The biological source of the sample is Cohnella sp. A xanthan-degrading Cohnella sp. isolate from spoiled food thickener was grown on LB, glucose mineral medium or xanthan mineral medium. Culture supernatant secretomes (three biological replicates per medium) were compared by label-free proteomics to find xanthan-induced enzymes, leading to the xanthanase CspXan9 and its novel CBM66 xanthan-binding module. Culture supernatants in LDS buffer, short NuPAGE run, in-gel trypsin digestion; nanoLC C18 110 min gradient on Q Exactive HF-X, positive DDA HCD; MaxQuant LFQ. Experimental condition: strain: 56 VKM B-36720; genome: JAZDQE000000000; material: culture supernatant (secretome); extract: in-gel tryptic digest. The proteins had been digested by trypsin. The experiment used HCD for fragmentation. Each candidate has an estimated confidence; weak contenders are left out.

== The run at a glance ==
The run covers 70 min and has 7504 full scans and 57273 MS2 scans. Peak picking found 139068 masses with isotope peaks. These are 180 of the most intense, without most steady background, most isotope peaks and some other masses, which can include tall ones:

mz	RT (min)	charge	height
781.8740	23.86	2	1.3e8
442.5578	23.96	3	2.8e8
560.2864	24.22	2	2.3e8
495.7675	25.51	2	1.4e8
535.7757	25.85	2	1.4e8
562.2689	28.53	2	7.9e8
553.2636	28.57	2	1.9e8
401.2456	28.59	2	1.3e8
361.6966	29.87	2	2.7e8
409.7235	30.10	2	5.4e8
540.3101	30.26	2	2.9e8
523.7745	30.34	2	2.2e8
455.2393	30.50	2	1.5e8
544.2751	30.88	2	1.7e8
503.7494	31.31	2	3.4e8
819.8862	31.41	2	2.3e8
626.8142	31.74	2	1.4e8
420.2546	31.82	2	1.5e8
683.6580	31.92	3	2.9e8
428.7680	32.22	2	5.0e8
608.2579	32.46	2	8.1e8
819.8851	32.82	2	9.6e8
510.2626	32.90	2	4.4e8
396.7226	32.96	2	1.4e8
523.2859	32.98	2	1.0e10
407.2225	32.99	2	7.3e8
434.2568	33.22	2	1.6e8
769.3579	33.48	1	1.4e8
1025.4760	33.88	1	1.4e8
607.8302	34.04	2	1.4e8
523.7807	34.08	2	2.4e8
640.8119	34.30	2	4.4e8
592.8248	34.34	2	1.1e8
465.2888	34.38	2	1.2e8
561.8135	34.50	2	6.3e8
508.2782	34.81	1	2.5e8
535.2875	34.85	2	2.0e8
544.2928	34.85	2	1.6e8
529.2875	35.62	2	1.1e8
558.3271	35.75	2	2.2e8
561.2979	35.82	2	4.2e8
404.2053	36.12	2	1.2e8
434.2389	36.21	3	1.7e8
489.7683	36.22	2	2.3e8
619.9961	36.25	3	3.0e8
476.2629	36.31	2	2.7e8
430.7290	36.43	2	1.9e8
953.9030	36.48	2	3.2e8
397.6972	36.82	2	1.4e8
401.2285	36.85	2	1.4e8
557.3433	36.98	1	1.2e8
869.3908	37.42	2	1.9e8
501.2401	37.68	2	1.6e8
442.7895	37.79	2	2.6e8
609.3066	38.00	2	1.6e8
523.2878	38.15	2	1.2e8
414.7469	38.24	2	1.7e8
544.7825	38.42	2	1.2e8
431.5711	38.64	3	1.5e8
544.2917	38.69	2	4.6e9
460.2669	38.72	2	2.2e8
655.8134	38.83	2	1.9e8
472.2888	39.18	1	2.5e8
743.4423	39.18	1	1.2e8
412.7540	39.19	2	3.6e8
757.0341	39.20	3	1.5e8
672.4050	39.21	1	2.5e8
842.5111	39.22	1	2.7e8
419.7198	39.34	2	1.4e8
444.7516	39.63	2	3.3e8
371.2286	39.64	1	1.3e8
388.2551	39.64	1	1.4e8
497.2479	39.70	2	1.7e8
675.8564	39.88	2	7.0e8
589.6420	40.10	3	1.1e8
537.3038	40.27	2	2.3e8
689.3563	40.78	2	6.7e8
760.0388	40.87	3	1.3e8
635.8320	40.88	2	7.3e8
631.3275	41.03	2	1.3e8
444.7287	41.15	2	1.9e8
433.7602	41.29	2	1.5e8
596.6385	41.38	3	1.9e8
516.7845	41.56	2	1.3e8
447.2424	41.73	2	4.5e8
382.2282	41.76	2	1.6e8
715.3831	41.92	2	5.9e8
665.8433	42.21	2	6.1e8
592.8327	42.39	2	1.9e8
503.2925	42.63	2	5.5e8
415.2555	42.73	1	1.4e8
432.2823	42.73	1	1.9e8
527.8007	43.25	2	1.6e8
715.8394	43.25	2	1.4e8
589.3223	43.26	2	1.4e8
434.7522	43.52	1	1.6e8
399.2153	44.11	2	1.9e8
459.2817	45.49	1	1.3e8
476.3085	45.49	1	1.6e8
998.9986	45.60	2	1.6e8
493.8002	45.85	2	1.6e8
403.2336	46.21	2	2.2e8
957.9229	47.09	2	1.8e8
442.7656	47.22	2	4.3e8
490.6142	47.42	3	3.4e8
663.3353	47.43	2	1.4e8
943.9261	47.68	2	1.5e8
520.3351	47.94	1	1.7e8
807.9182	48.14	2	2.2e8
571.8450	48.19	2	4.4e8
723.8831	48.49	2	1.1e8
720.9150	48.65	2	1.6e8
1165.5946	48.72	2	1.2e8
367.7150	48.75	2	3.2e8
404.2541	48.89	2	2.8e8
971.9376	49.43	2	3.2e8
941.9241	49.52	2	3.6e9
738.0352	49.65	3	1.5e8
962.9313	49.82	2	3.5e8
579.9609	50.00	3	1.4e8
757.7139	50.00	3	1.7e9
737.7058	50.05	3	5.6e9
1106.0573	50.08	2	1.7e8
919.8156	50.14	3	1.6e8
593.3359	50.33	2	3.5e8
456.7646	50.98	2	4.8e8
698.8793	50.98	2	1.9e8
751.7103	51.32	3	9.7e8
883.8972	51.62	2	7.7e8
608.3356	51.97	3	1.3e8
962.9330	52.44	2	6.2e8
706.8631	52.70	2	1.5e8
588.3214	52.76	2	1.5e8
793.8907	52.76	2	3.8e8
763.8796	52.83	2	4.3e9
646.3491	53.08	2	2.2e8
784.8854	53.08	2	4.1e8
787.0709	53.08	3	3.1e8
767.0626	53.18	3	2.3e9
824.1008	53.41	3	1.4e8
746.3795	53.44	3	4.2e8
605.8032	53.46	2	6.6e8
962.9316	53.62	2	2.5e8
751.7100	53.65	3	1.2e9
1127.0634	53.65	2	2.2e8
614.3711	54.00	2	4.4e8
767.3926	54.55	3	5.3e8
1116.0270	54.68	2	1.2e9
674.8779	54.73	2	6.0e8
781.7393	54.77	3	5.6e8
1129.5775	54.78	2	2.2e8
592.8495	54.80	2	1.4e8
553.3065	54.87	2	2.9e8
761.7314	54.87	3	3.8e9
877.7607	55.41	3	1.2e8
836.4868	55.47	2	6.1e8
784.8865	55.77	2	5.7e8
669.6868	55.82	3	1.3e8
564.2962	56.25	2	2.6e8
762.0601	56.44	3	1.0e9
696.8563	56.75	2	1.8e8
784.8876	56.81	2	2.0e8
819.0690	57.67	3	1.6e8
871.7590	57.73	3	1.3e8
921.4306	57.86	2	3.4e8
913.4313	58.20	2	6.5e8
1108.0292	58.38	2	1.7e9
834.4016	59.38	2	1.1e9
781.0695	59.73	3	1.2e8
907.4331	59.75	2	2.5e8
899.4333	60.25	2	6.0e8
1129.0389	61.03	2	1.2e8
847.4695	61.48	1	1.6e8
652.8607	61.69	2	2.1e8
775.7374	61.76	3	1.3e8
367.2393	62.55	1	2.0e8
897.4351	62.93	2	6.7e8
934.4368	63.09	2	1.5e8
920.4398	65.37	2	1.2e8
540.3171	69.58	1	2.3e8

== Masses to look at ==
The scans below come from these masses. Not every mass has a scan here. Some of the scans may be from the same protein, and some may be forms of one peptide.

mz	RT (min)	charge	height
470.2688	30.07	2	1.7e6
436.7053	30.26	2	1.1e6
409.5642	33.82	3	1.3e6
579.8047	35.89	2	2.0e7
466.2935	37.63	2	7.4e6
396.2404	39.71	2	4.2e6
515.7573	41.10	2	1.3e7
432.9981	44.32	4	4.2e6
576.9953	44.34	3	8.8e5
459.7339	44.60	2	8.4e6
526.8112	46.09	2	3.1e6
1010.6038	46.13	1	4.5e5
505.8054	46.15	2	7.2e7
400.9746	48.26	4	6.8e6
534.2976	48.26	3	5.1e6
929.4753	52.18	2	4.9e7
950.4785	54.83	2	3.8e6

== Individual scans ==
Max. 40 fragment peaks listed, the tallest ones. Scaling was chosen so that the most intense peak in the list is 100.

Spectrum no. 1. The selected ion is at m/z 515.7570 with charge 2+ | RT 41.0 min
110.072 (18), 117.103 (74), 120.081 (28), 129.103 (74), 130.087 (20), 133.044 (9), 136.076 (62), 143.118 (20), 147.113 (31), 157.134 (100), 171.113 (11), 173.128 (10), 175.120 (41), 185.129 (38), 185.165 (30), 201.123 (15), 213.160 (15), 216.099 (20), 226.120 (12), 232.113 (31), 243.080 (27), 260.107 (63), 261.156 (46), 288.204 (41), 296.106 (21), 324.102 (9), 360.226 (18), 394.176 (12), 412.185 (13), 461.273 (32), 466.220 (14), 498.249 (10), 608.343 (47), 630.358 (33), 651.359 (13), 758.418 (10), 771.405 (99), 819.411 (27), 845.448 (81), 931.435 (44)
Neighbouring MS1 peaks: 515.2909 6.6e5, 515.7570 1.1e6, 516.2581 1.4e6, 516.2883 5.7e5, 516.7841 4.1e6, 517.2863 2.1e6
Proposed sequence: VC[Carbamidomethyl]YFTVNK
Chance of being right: 99%
Protein: Small ribosomal subunit protein bS18 (rpsR, A0ABT6TTH0, Cohnella hashimotonis)
What each peak is:
110.072 18 ?
117.103 74 ?
120.081 28 imm F
129.103 74 y1-H2O
130.087 20 y1-NH3
133.044 9 imm C(cam)
136.076 62 imm Y
143.118 20 ?
147.113 31 y1
157.134 100 ?
171.113 11 ?
173.128 10 internal-TV-CO
175.120 41 ?
185.129 38 ?
185.165 30 ?
201.123 15 internal-TV
213.160 15 ?
216.099 20 ?
226.120 12 ?
232.113 31 a2
243.080 27 ?
260.107 63 b2
261.156 46 y2
288.204 41 ?
296.106 21 internal-C[Carbamidomethyl]Y-CO
324.102 9 internal-C[Carbamidomethyl]Y
360.226 18 y3
394.176 12 internal-YFT-H2O
412.185 13 internal-YFT
461.273 32 y4
466.220 14 y7^2+
498.249 10 ?
608.343 47 y5
630.358 33 ?
651.359 13 ?
758.418 10 ?
771.405 99 y6
819.411 27 ?
845.448 81 ?
931.435 44 y7

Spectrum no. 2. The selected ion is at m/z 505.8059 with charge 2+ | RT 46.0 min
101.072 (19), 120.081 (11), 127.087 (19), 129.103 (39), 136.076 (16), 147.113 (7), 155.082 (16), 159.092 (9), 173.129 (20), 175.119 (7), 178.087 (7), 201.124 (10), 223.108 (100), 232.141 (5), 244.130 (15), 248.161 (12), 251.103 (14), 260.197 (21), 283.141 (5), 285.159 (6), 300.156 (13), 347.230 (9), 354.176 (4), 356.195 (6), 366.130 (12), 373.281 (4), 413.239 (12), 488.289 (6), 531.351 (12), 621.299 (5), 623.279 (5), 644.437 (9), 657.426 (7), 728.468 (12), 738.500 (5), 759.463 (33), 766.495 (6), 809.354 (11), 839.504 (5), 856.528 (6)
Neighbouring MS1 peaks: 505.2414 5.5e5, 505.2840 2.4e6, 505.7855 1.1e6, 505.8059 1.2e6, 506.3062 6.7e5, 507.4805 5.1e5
Proposed sequence: GPQAANVIKI
Chance of being right: 99%
Protein: Cold shock domain-containing protein (KB449_35905, A0ABT6TUZ4, Cohnella hashimotonis)
What each peak is:
101.072 19 imm Q
120.081 11 ?
127.087 19 a2
129.103 39 ?
136.076 16 ?
147.113 7 ?
155.082 16 b2
159.092 9 ?
173.129 20 ?
175.119 7 ?
178.087 7 ?
201.124 10 ?
223.108 100 ?
232.141 5 ?
244.130 15 ?
248.161 12 ?
251.103 14 ?
260.197 21 y2
283.141 5 b3
285.159 6 ?
300.156 13 ?
347.230 9 ?
354.176 4 b4
356.195 6 ?
366.130 12 ?
373.281 4 y3
413.239 12 ?
488.289 6 ?
531.351 12 ?
621.299 5 b7-NH3
623.279 5 ?
644.437 9 ?
657.426 7 y6
728.468 12 y7
738.500 5 ?
759.463 33 ?
766.495 6 ?
809.354 11 ?
839.504 5 y8-NH3
856.528 6 y8

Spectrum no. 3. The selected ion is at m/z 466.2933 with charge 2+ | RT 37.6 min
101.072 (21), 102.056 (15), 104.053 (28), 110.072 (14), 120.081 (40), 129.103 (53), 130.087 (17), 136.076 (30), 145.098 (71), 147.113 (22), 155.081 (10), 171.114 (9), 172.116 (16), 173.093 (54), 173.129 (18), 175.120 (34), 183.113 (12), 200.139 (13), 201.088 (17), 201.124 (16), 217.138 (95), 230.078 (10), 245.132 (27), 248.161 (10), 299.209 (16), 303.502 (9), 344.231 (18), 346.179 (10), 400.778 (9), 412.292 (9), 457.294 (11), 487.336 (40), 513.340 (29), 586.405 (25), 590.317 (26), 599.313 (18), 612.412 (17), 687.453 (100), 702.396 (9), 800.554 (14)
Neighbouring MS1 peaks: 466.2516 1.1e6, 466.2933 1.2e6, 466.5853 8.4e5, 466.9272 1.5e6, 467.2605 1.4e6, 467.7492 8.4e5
Proposed sequence: MLTVAIKR
Chance of being right: 95%
Protein: Small ribosomal subunit protein bS18 (rpsR, A0ABT6TTH0, Cohnella hashimotonis)
What each peak is:
101.072 21 ?
102.056 15 ?
104.053 28 imm M
110.072 14 ?
120.081 40 ?
129.103 53 ?
130.087 17 ?
136.076 30 ?
145.098 71 ?
147.113 22 ?
155.081 10 ?
171.114 9 ?
172.116 16 ?
173.093 54 ?
173.129 18 ?
175.120 34 y1
183.113 12 ?
200.139 13 ?
201.088 17 ?
201.124 16 ?
217.138 95 a2
230.078 10 ?
245.132 27 b2
248.161 10 ?
299.209 16 ?
303.502 9 ?
344.231 18 y6^2+
346.179 10 b3
400.778 9 ?
412.292 9 internal-VAIK
457.294 11 ?
487.336 40 y4
513.340 29 ?
586.405 25 y5
590.317 26 ?
599.313 18 ?
612.412 17 ?
687.453 100 y6
702.396 9 ?
800.554 14 ?

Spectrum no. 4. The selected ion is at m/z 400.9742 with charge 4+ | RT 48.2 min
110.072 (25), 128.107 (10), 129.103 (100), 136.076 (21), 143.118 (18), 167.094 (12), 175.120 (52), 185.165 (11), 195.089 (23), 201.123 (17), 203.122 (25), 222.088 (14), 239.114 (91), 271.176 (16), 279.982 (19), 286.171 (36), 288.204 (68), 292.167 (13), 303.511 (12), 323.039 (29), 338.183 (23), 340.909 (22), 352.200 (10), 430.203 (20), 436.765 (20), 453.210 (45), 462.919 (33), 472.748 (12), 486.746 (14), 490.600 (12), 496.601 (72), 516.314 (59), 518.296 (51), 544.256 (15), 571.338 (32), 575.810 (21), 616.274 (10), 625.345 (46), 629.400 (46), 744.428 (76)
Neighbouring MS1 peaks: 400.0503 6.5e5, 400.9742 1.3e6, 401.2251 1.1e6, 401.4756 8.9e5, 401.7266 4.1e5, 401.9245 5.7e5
Proposed sequence: ITHVDYKDLDLLR
Chance of being right: 99%
Protein: Small ribosomal subunit protein bS18 (rpsR, A0ABT6TTH0, Cohnella hashimotonis)
What each peak is:
110.072 25 imm H
128.107 10 ?
129.103 100 ?
136.076 21 imm Y
143.118 18 ?
167.094 12 ?
175.120 52 y1
185.165 11 ?
195.089 23 ?
201.123 17 ?
203.122 25 ?
222.088 14 ?
239.114 91 internal-TH
271.176 16 y2-NH3
279.982 19 ?
286.171 36 ?
288.204 68 y2
292.167 13 internal-YK
303.511 12 ?
323.039 29 ?
338.183 23 internal-THV
340.909 22 ?
352.200 10 b3
430.203 20 ?
436.765 20 y7^2+
453.210 45 internal-THVD
462.919 33 y11^3+
472.748 12 ?
486.746 14 b8^2+
490.600 12 ?
496.601 72 y12^3+
516.314 59 y4
518.296 51 y8^2+
544.256 15 ?
571.338 32 ?
575.810 21 y9^2+
616.274 10 ?
625.345 46 y10^2+
629.400 46 y5
744.428 76 y6

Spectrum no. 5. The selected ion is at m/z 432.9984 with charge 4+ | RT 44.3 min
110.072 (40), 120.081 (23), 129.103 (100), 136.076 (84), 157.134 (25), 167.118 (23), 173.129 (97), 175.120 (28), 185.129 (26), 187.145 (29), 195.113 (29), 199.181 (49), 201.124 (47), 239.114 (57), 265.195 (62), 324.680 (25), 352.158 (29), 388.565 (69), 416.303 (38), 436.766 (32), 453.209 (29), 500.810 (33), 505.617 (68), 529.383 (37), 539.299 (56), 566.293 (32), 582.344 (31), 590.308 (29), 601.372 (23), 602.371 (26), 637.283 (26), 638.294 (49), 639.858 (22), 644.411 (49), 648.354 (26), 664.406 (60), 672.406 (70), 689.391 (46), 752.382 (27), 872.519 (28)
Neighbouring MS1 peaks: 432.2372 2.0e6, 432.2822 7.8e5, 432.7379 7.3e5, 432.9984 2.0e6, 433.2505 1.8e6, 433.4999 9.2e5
Relative to scan 4, the neutral mass is about 128.10 Da heavier. Shifted by that mass, divided by the ion's charge: scan 4's y2 to 416.303 (y3 here), y4 to 644.411 (y5 here), y6 to 872.519 (y7 here), y7^2+ to 500.810 (y8^2+ here), y8^2+ to 582.344 (y9^2+ here).
Proposed sequence: ITHVDYKDLDLLRK
Chance of being right: 99%
Protein: Small ribosomal subunit protein bS18 (rpsR, A0ABT6TTH0, Cohnella hashimotonis)
What each peak is:
110.072 40 imm H
120.081 23 ?
129.103 100 y1-H2O
136.076 84 imm Y
157.134 25 ?
167.118 23 ?
173.129 97 ?
175.120 28 ?
185.129 26 ?
187.145 29 a2
195.113 29 ?
199.181 49 ?
201.124 47 ?
239.114 57 internal-TH
265.195 62 y4^2+
324.680 25 ?
352.158 29 ?
388.565 69 y9^3+
416.303 38 y3
436.766 32 y7^2+
453.209 29 internal-THVD
500.810 33 y8^2+
505.617 68 y12^3+
529.383 37 y4
539.299 56 y13^3+
566.293 32 b5
582.344 31 y9^2+
590.308 29 ?
601.372 23 ?
602.371 26 ?
637.283 26 ?
638.294 49 ?
639.858 22 y10^2+
644.411 49 y5
648.354 26 ?
664.406 60 ?
672.406 70 ?
689.391 46 y11^2+
752.382 27 ?
872.519 28 y7

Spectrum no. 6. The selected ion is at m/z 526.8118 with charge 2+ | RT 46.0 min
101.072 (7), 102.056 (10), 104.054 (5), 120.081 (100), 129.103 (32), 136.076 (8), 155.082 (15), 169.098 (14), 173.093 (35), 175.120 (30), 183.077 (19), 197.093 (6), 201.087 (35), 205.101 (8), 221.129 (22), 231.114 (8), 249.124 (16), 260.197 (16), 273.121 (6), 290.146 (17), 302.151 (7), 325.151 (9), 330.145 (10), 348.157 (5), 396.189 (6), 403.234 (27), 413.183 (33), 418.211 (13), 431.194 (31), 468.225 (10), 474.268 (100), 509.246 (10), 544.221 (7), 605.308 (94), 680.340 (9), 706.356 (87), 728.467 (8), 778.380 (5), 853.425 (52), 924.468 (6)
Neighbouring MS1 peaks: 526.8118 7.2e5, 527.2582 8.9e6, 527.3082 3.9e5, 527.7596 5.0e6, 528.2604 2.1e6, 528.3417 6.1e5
Proposed sequence: [Acetyl]-GPQAANVIKI
Chance of being right: 35%
Protein: Cold shock domain-containing protein (KB449_35905, A0ABT6TUZ4, Cohnella hashimotonis), if the peptide is right
What each peak is:
101.072 7 imm Q
102.056 10 ?
104.054 5 ?
120.081 100 ?
129.103 32 ?
136.076 8 ?
155.082 15 ?
169.098 14 a2
173.093 35 ?
175.120 30 ?
183.077 19 ?
197.093 6 b2
201.087 35 ?
205.101 8 ?
221.129 22 ?
231.114 8 ?
249.124 16 ?
260.197 16 y2
273.121 6 ?
290.146 17 ?
302.151 7 ?
325.151 9 b3
330.145 10 ?
348.157 5 ?
396.189 6 b4
403.234 27 ?
413.183 33 ?
418.211 13 ?
431.194 31 ?
468.225 10 ?
474.268 100 ?
509.246 10 ?
544.221 7 ?
605.308 94 ?
680.340 9 b7
706.356 87 ?
728.467 8 y7
778.380 5 ?
853.425 52 ?
924.468 6 ?

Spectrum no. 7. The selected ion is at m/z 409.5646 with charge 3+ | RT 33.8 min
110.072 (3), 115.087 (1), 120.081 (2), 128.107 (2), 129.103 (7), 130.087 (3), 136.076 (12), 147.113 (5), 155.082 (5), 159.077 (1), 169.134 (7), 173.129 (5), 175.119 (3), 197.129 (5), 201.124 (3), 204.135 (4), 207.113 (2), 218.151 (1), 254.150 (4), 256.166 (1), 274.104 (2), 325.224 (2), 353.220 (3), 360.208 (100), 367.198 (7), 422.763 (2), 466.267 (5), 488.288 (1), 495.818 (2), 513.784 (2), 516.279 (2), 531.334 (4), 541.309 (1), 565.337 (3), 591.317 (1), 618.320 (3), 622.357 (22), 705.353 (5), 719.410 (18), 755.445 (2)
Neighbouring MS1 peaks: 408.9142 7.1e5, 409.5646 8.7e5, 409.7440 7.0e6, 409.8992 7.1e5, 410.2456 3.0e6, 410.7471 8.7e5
Proposed sequence: VTGDVTLHGVTK
Chance of being right: 75%
Protein: YceI family protein (KB449_04530, A0ABT6TBK1, Cohnella hashimotonis), if the peptide is right
What each peak is:
110.072 3 imm H
115.087 1 ?
120.081 2 ?
128.107 2 ?
129.103 7 y1-H2O
130.087 3 y1-NH3
136.076 12 ?
147.113 5 y1
155.082 5 ?
159.077 1 ?
169.134 7 ?
173.129 5 a2
175.119 3 ?
197.129 5 ?
201.124 3 b2
204.135 4 ?
207.113 2 ?
218.151 1 ?
254.150 4 ?
256.166 1 ?
274.104 2 ?
325.224 2 ?
353.220 3 ?
360.208 100 ?
367.198 7 ?
422.763 2 ?
466.267 5 ?
488.288 1 ?
495.818 2 ?
513.784 2 y10^2+
516.279 2 ?
531.334 4 ?
541.309 1 y5
565.337 3 ?
591.317 1 ?
618.320 3 ?
622.357 22 ?
705.353 5 ?
719.410 18 ?
755.445 2 y7

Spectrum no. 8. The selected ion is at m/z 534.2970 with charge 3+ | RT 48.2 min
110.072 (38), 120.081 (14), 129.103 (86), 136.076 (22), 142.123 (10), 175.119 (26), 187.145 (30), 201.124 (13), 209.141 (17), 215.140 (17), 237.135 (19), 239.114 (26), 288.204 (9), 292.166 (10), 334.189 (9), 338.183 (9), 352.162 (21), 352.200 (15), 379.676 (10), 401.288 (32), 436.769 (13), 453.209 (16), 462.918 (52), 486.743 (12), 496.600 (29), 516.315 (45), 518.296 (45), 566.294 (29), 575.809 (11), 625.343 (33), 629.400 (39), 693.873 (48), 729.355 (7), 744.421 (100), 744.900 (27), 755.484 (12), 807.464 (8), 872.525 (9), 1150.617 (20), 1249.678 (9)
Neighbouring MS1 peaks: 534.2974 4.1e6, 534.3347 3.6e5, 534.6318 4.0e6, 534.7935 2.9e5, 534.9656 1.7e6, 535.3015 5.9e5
The same neutral mass as scan 4, in a different charge state and at about the same time. Recurring here: scan 4's y5, y6, y7^2+, y8^2+, y9^2+, y10^2+, y11^3+ and y12^3+.
Proposed sequence: ITHVDYKDLDLLR
Chance of being right: 99%
Protein: Small ribosomal subunit protein bS18 (rpsR, A0ABT6TTH0, Cohnella hashimotonis)
What each peak is:
110.072 38 imm H
120.081 14 ?
129.103 86 ?
136.076 22 imm Y
142.123 10 ?
175.119 26 y1
187.145 30 a2
201.124 13 ?
209.141 17 internal-HV-CO
215.140 17 b2
237.135 19 internal-HV
239.114 26 internal-TH
288.204 9 y2
292.166 10 internal-YK
334.189 9 b3-H2O
338.183 9 internal-THV
352.162 21 internal-HVD
352.200 15 b3
379.676 10 ?
401.288 32 y3
436.769 13 y7^2+
453.209 16 internal-THVD
462.918 52 y11^3+
486.743 12 b8^2+
496.600 29 y12^3+
516.315 45 y4
518.296 45 y8^2+
566.294 29 b5
575.809 11 y9^2+
625.343 33 y10^2+
629.400 39 y5
693.873 48 y11^2+
729.355 7 b6
744.421 100 y6
744.900 27 ?
755.484 12 ?
807.464 8 ?
872.525 9 y7
1150.617 20 y9
1249.678 9 y10

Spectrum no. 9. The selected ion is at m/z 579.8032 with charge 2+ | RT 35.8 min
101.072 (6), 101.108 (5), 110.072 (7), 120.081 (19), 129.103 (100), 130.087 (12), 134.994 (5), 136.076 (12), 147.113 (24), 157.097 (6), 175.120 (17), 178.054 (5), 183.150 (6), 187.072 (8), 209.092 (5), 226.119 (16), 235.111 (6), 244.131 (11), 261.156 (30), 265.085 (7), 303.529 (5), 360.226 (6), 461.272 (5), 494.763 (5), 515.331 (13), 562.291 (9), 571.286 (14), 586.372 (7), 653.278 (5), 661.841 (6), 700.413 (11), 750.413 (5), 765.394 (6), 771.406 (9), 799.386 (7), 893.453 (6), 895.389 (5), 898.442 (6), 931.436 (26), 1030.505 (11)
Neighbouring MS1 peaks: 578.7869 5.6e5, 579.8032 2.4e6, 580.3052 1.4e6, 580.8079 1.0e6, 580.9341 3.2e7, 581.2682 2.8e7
Against scan 1, the neutral mass is about 128.09 Da heavier. The peaks in common include scan 1's y1, y2, y3, y4, y6 and y7.
Proposed sequence: KVC[Carbamidomethyl]YFTVNK
Chance of being right: 99%
Protein: Small ribosomal subunit protein bS18 (rpsR, A0ABT6TTH0, Cohnella hashimotonis)
What each peak is:
101.072 6 ?
101.108 5 a1
110.072 7 ?
120.081 19 imm F
129.103 100 y1-H2O
130.087 12 y1-NH3
134.994 5 ?
136.076 12 imm Y
147.113 24 y1
157.097 6 ?
175.120 17 ?
178.054 5 ?
183.150 6 ?
187.072 8 ?
209.092 5 ?
226.119 16 ?
235.111 6 ?
244.131 11 y2-NH3
261.156 30 y2
265.085 7 ?
303.529 5 ?
360.226 6 y3
461.272 5 y4
494.763 5 ?
515.331 13 ?
562.291 9 ?
571.286 14 precursor-NH3^2+
586.372 7 ?
653.278 5 ?
661.841 6 ?
700.413 11 ?
750.413 5 ?
765.394 6 ?
771.406 9 y6
799.386 7 b6
893.453 6 ?
895.389 5 ?
898.442 6 ?
931.436 26 y7
1030.505 11 y8

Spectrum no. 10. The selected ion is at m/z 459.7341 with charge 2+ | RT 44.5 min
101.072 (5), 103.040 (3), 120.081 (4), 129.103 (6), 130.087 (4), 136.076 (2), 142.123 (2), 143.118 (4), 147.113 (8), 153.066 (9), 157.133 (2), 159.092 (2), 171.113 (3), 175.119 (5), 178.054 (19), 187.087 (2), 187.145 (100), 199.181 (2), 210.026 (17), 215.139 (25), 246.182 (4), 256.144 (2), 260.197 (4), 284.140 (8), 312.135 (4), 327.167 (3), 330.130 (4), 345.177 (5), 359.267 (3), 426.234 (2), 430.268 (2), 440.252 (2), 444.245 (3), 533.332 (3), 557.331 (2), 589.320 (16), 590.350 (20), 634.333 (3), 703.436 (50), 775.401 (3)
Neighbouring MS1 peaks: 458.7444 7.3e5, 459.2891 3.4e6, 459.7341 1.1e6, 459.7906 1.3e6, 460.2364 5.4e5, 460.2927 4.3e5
Proposed sequence: unassigned

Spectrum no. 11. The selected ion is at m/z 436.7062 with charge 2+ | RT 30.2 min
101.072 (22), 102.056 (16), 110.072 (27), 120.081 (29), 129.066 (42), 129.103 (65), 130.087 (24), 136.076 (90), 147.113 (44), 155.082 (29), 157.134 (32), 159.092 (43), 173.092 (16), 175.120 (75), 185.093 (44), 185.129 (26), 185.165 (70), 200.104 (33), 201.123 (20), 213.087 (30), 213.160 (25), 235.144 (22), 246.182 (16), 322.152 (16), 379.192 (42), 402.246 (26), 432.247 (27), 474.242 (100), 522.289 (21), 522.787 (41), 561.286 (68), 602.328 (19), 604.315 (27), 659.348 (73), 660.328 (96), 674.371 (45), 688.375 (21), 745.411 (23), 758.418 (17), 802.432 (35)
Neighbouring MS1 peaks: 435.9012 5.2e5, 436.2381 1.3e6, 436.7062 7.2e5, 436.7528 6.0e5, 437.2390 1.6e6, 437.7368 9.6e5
Proposed sequence: DPWGNQR
Chance of being right: 70%
Protein: YceI family protein (KB449_04530, A0ABT6TBK1, Cohnella hashimotonis), if the peptide is right
What each peak is:
101.072 22 imm Q
102.056 16 ?
110.072 27 ?
120.081 29 ?
129.066 42 ?
129.103 65 ?
130.087 24 ?
136.076 90 ?
147.113 44 ?
155.082 29 ?
157.134 32 ?
159.092 43 imm W
173.092 16 ?
175.120 75 y1
185.093 44 a2
185.129 26 ?
185.165 70 ?
200.104 33 ?
201.123 20 ?
213.087 30 b2
213.160 25 ?
235.144 22 ?
246.182 16 ?
322.152 16 y5-NH3^2+
379.192 42 y6^2+
402.246 26 ?
432.247 27 ?
474.242 100 y4
522.289 21 ?
522.787 41 ?
561.286 68 ?
602.328 19 ?
604.315 27 ?
659.348 73 ?
660.328 96 y5
674.371 45 ?
688.375 21 ?
745.411 23 ?
758.418 17 ?
802.432 35 ?

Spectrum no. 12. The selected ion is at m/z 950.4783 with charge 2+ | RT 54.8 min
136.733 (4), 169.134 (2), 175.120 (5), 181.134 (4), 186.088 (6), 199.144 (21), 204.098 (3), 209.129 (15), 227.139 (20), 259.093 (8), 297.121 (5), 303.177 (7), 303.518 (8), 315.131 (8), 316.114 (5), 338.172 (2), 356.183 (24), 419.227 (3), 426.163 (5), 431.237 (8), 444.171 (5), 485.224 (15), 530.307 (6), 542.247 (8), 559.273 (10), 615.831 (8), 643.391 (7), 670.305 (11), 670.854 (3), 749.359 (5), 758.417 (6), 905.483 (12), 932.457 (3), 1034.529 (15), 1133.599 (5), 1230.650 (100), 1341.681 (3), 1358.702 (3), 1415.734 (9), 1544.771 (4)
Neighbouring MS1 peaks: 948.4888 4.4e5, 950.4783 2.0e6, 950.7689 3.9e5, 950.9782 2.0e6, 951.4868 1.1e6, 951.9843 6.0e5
Proposed sequence: [Acetyl]-ALEEGQPVEFDIVQGAR
Chance of being right: 85%
Protein: Cold shock domain-containing protein (KB449_35905, A0ABT6TUZ4, Cohnella hashimotonis)
What each peak is:
136.733 4 ?
169.134 2 ?
175.120 5 y1
181.134 4 ?
186.088 6 internal-GQ
199.144 21 a2
204.098 3 ?
209.129 15 b2-H2O
227.139 20 b2
259.093 8 internal-EE
297.121 5 internal-EGQ-H2O
303.177 7 y3
303.518 8 ?
315.131 8 internal-EGQ
316.114 5 internal-EEG
338.172 2 b3-H2O
356.183 24 b3
419.227 3 ?
426.163 5 ?
431.237 8 y4
444.171 5 internal-EEGQ
485.224 15 b4
530.307 6 y5
542.247 8 b5
559.273 10 ?
615.831 8 y11^2+
643.391 7 y6
670.305 11 b6
670.854 3 y12-H2O^2+
749.359 5 ?
758.417 6 y7
905.483 12 y8
932.457 3 ?
1034.529 15 y9
1133.599 5 y10
1230.650 100 y11
1341.681 3 y12-NH3
1358.702 3 y12
1415.734 9 y13
1544.771 4 y14

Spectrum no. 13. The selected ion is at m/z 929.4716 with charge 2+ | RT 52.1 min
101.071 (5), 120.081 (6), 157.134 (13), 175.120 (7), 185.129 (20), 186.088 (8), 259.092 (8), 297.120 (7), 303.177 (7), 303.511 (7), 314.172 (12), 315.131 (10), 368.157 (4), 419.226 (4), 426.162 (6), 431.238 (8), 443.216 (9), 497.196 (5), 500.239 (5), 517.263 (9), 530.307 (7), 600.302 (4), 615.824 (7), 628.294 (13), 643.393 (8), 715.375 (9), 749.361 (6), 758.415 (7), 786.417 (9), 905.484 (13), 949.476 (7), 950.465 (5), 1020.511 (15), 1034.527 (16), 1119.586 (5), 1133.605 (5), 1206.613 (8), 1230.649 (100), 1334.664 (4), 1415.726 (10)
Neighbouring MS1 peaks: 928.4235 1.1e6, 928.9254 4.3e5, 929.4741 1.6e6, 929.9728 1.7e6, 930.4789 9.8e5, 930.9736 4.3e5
Relative to scan 12, this peptide measures about 42.01 Da lighter. The peaks in common include that scan's y6, y7, y8, y9, y10, y11, y11^2+ and y13. Shifted by that mass: scan 12's b2 to 185.129, b3 to 314.172, b4 to 443.216, b5 to 500.239, b6 to 628.294.
Proposed sequence: ALEEGQPVEFDIVQGAR
Chance of being right: 99%
Protein: Cold shock domain-containing protein (KB449_35905, A0ABT6TUZ4, Cohnella hashimotonis)
What each peak is:
101.071 5 imm Q
120.081 6 imm F
157.134 13 a2
175.120 7 y1
185.129 20 b2
186.088 8 internal-GQ
259.092 8 internal-EE
297.120 7 internal-EGQ-H2O
303.177 7 y3
303.511 7 ?
314.172 12 b3
315.131 10 internal-EGQ
368.157 4 ?
419.226 4 ?
426.162 6 ?
431.238 8 y4
443.216 9 b4
497.196 5 ?
500.239 5 b5
517.263 9 ?
530.307 7 y5
600.302 4 a6
615.824 7 y11^2+
628.294 13 b6
643.393 8 y6
715.375 9 ?
749.361 6 ?
758.415 7 y7
786.417 9 ?
905.484 13 y8
949.476 7 ?
950.465 5 ?
1020.511 15 ?
1034.527 16 y9
1119.586 5 ?
1133.605 5 y10
1206.613 8 ?
1230.649 100 y11
1334.664 4 ?
1415.726 10 y13

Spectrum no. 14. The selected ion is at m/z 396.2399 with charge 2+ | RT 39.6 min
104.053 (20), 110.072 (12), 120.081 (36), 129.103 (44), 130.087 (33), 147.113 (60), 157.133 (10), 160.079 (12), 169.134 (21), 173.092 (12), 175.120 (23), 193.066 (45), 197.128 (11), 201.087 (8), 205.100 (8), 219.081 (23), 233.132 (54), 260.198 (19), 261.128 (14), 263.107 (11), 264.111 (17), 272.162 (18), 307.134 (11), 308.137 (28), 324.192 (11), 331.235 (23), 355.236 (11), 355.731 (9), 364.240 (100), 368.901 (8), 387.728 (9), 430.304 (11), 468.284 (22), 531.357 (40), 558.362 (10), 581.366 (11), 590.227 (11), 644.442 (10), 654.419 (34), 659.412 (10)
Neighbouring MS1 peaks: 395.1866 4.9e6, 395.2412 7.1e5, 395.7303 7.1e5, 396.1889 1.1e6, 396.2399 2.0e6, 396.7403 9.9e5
Proposed sequence: M[Oxidation]LTVAIK
Chance of being right: 99%
Protein: Small ribosomal subunit protein bS18 (rpsR, A0ABT6TTH0, Cohnella hashimotonis)
What each peak is:
104.053 20 imm M
110.072 12 ?
120.081 36 ?
129.103 44 y1-H2O
130.087 33 y1-NH3
147.113 60 y1
157.133 10 ?
160.079 12 ?
169.134 21 ?
173.092 12 ?
175.120 23 ?
193.066 45 ?
197.128 11 b2-CH4SO
201.087 8 ?
205.100 8 ?
219.081 23 ?
233.132 54 a2
260.198 19 y2
261.128 14 b2
263.107 11 ?
264.111 17 ?
272.162 18 internal-TVA
307.134 11 ?
308.137 28 ?
324.192 11 ?
331.235 23 y3
355.236 11 ?
355.731 9 ?
364.240 100 precursor-CH4SO^2+
368.901 8 ?
387.728 9 precursor-NH3^2+
430.304 11 y4
468.284 22 b5-CH4SO
531.357 40 y5
558.362 10 ?
581.366 11 b6-CH4SO
590.227 11 ?
644.442 10 y6
654.419 34 ?
659.412 10 ?

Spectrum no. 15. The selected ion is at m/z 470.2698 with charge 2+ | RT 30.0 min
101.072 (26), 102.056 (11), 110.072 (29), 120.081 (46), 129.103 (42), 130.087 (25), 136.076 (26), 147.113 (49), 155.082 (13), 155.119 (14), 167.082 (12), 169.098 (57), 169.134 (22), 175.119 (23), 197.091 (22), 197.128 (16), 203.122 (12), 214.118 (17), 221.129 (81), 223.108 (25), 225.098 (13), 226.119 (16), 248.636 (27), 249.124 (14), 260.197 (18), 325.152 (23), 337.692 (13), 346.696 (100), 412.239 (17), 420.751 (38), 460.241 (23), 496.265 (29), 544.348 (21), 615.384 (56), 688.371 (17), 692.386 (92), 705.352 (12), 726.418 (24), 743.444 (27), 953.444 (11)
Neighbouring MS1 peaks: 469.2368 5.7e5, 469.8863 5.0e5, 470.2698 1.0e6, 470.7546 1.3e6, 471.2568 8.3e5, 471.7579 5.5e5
Proposed sequence: [Acetyl]-GPQAANVIK
Chance of being right: 85%
Protein: Cold shock domain-containing protein (KB449_35905, A0ABT6TUZ4, Cohnella hashimotonis)
What each peak is:
101.072 26 imm Q
102.056 11 ?
110.072 29 ?
120.081 46 ?
129.103 42 y1-H2O
130.087 25 y1-NH3
136.076 26 ?
147.113 49 y1
155.082 13 ?
155.119 14 ?
167.082 12 ?
169.098 57 a2
169.134 22 ?
175.119 23 ?
197.091 22 b2
197.128 16 ?
203.122 12 ?
214.118 17 ?
221.129 81 ?
223.108 25 ?
225.098 13 ?
226.119 16 ?
248.636 27 ?
249.124 14 ?
260.197 18 y2
325.152 23 b3
337.692 13 ?
346.696 100 ?
412.239 17 y8-NH3^2+
420.751 38 y8^2+
460.241 23 ?
496.265 29 ?
544.348 21 y5
615.384 56 y6
688.371 17 ?
692.386 92 ?
705.352 12 ?
726.418 24 y7-NH3
743.444 27 y7
953.444 11 ?

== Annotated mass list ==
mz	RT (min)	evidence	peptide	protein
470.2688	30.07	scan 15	[Acetyl]-GPQAANVIK	Cold shock domain-containing protein (A0ABT6TUZ4)
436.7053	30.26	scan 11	DPWGNQR (uncertain)	YceI family protein (A0ABT6TBK1), if the peptide is right
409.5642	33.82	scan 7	VTGDVTLHGVTK (uncertain)	YceI family protein (A0ABT6TBK1), if the peptide is right
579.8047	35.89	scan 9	KVC[Carbamidomethyl]YFTVNK	rpsR
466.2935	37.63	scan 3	MLTVAIKR	rpsR
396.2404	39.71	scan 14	M[Oxidation]LTVAIK	rpsR
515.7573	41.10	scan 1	VC[Carbamidomethyl]YFTVNK	rpsR
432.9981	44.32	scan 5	ITHVDYKDLDLLRK	rpsR
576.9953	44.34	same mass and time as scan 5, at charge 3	ITHVDYKDLDLLRK	rpsR
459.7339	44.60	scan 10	unlabelled	-
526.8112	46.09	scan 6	[Acetyl]-GPQAANVIKI (only a guess)	Cold shock domain-containing protein (A0ABT6TUZ4), if the peptide is right
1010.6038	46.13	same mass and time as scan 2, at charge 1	GPQAANVIKI	Cold shock domain-containing protein (A0ABT6TUZ4)
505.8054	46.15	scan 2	GPQAANVIKI	Cold shock domain-containing protein (A0ABT6TUZ4)
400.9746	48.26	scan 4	ITHVDYKDLDLLR	rpsR
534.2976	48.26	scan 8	ITHVDYKDLDLLR	rpsR
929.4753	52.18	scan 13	ALEEGQPVEFDIVQGAR	Cold shock domain-containing protein (A0ABT6TUZ4)
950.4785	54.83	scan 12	[Acetyl]-ALEEGQPVEFDIVQGAR	Cold shock domain-containing protein (A0ABT6TUZ4)

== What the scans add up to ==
- Scans 1, 3, 4, 5, 8, 9 and 14: 6 peptides of Small ribosomal subunit protein bS18 (rpsR, A0ABT6TTH0, Cohnella hashimotonis). These scans cover residues 46-68 and 91-98 of its 110 residues.
- Scans 2, 12, 13 and 15: 3 peptides of Cold shock domain-containing protein (KB449_35905, A0ABT6TUZ4, Cohnella hashimotonis). These scans cover residues 39-65 of its 65 residues. Scan 6 may belong here too.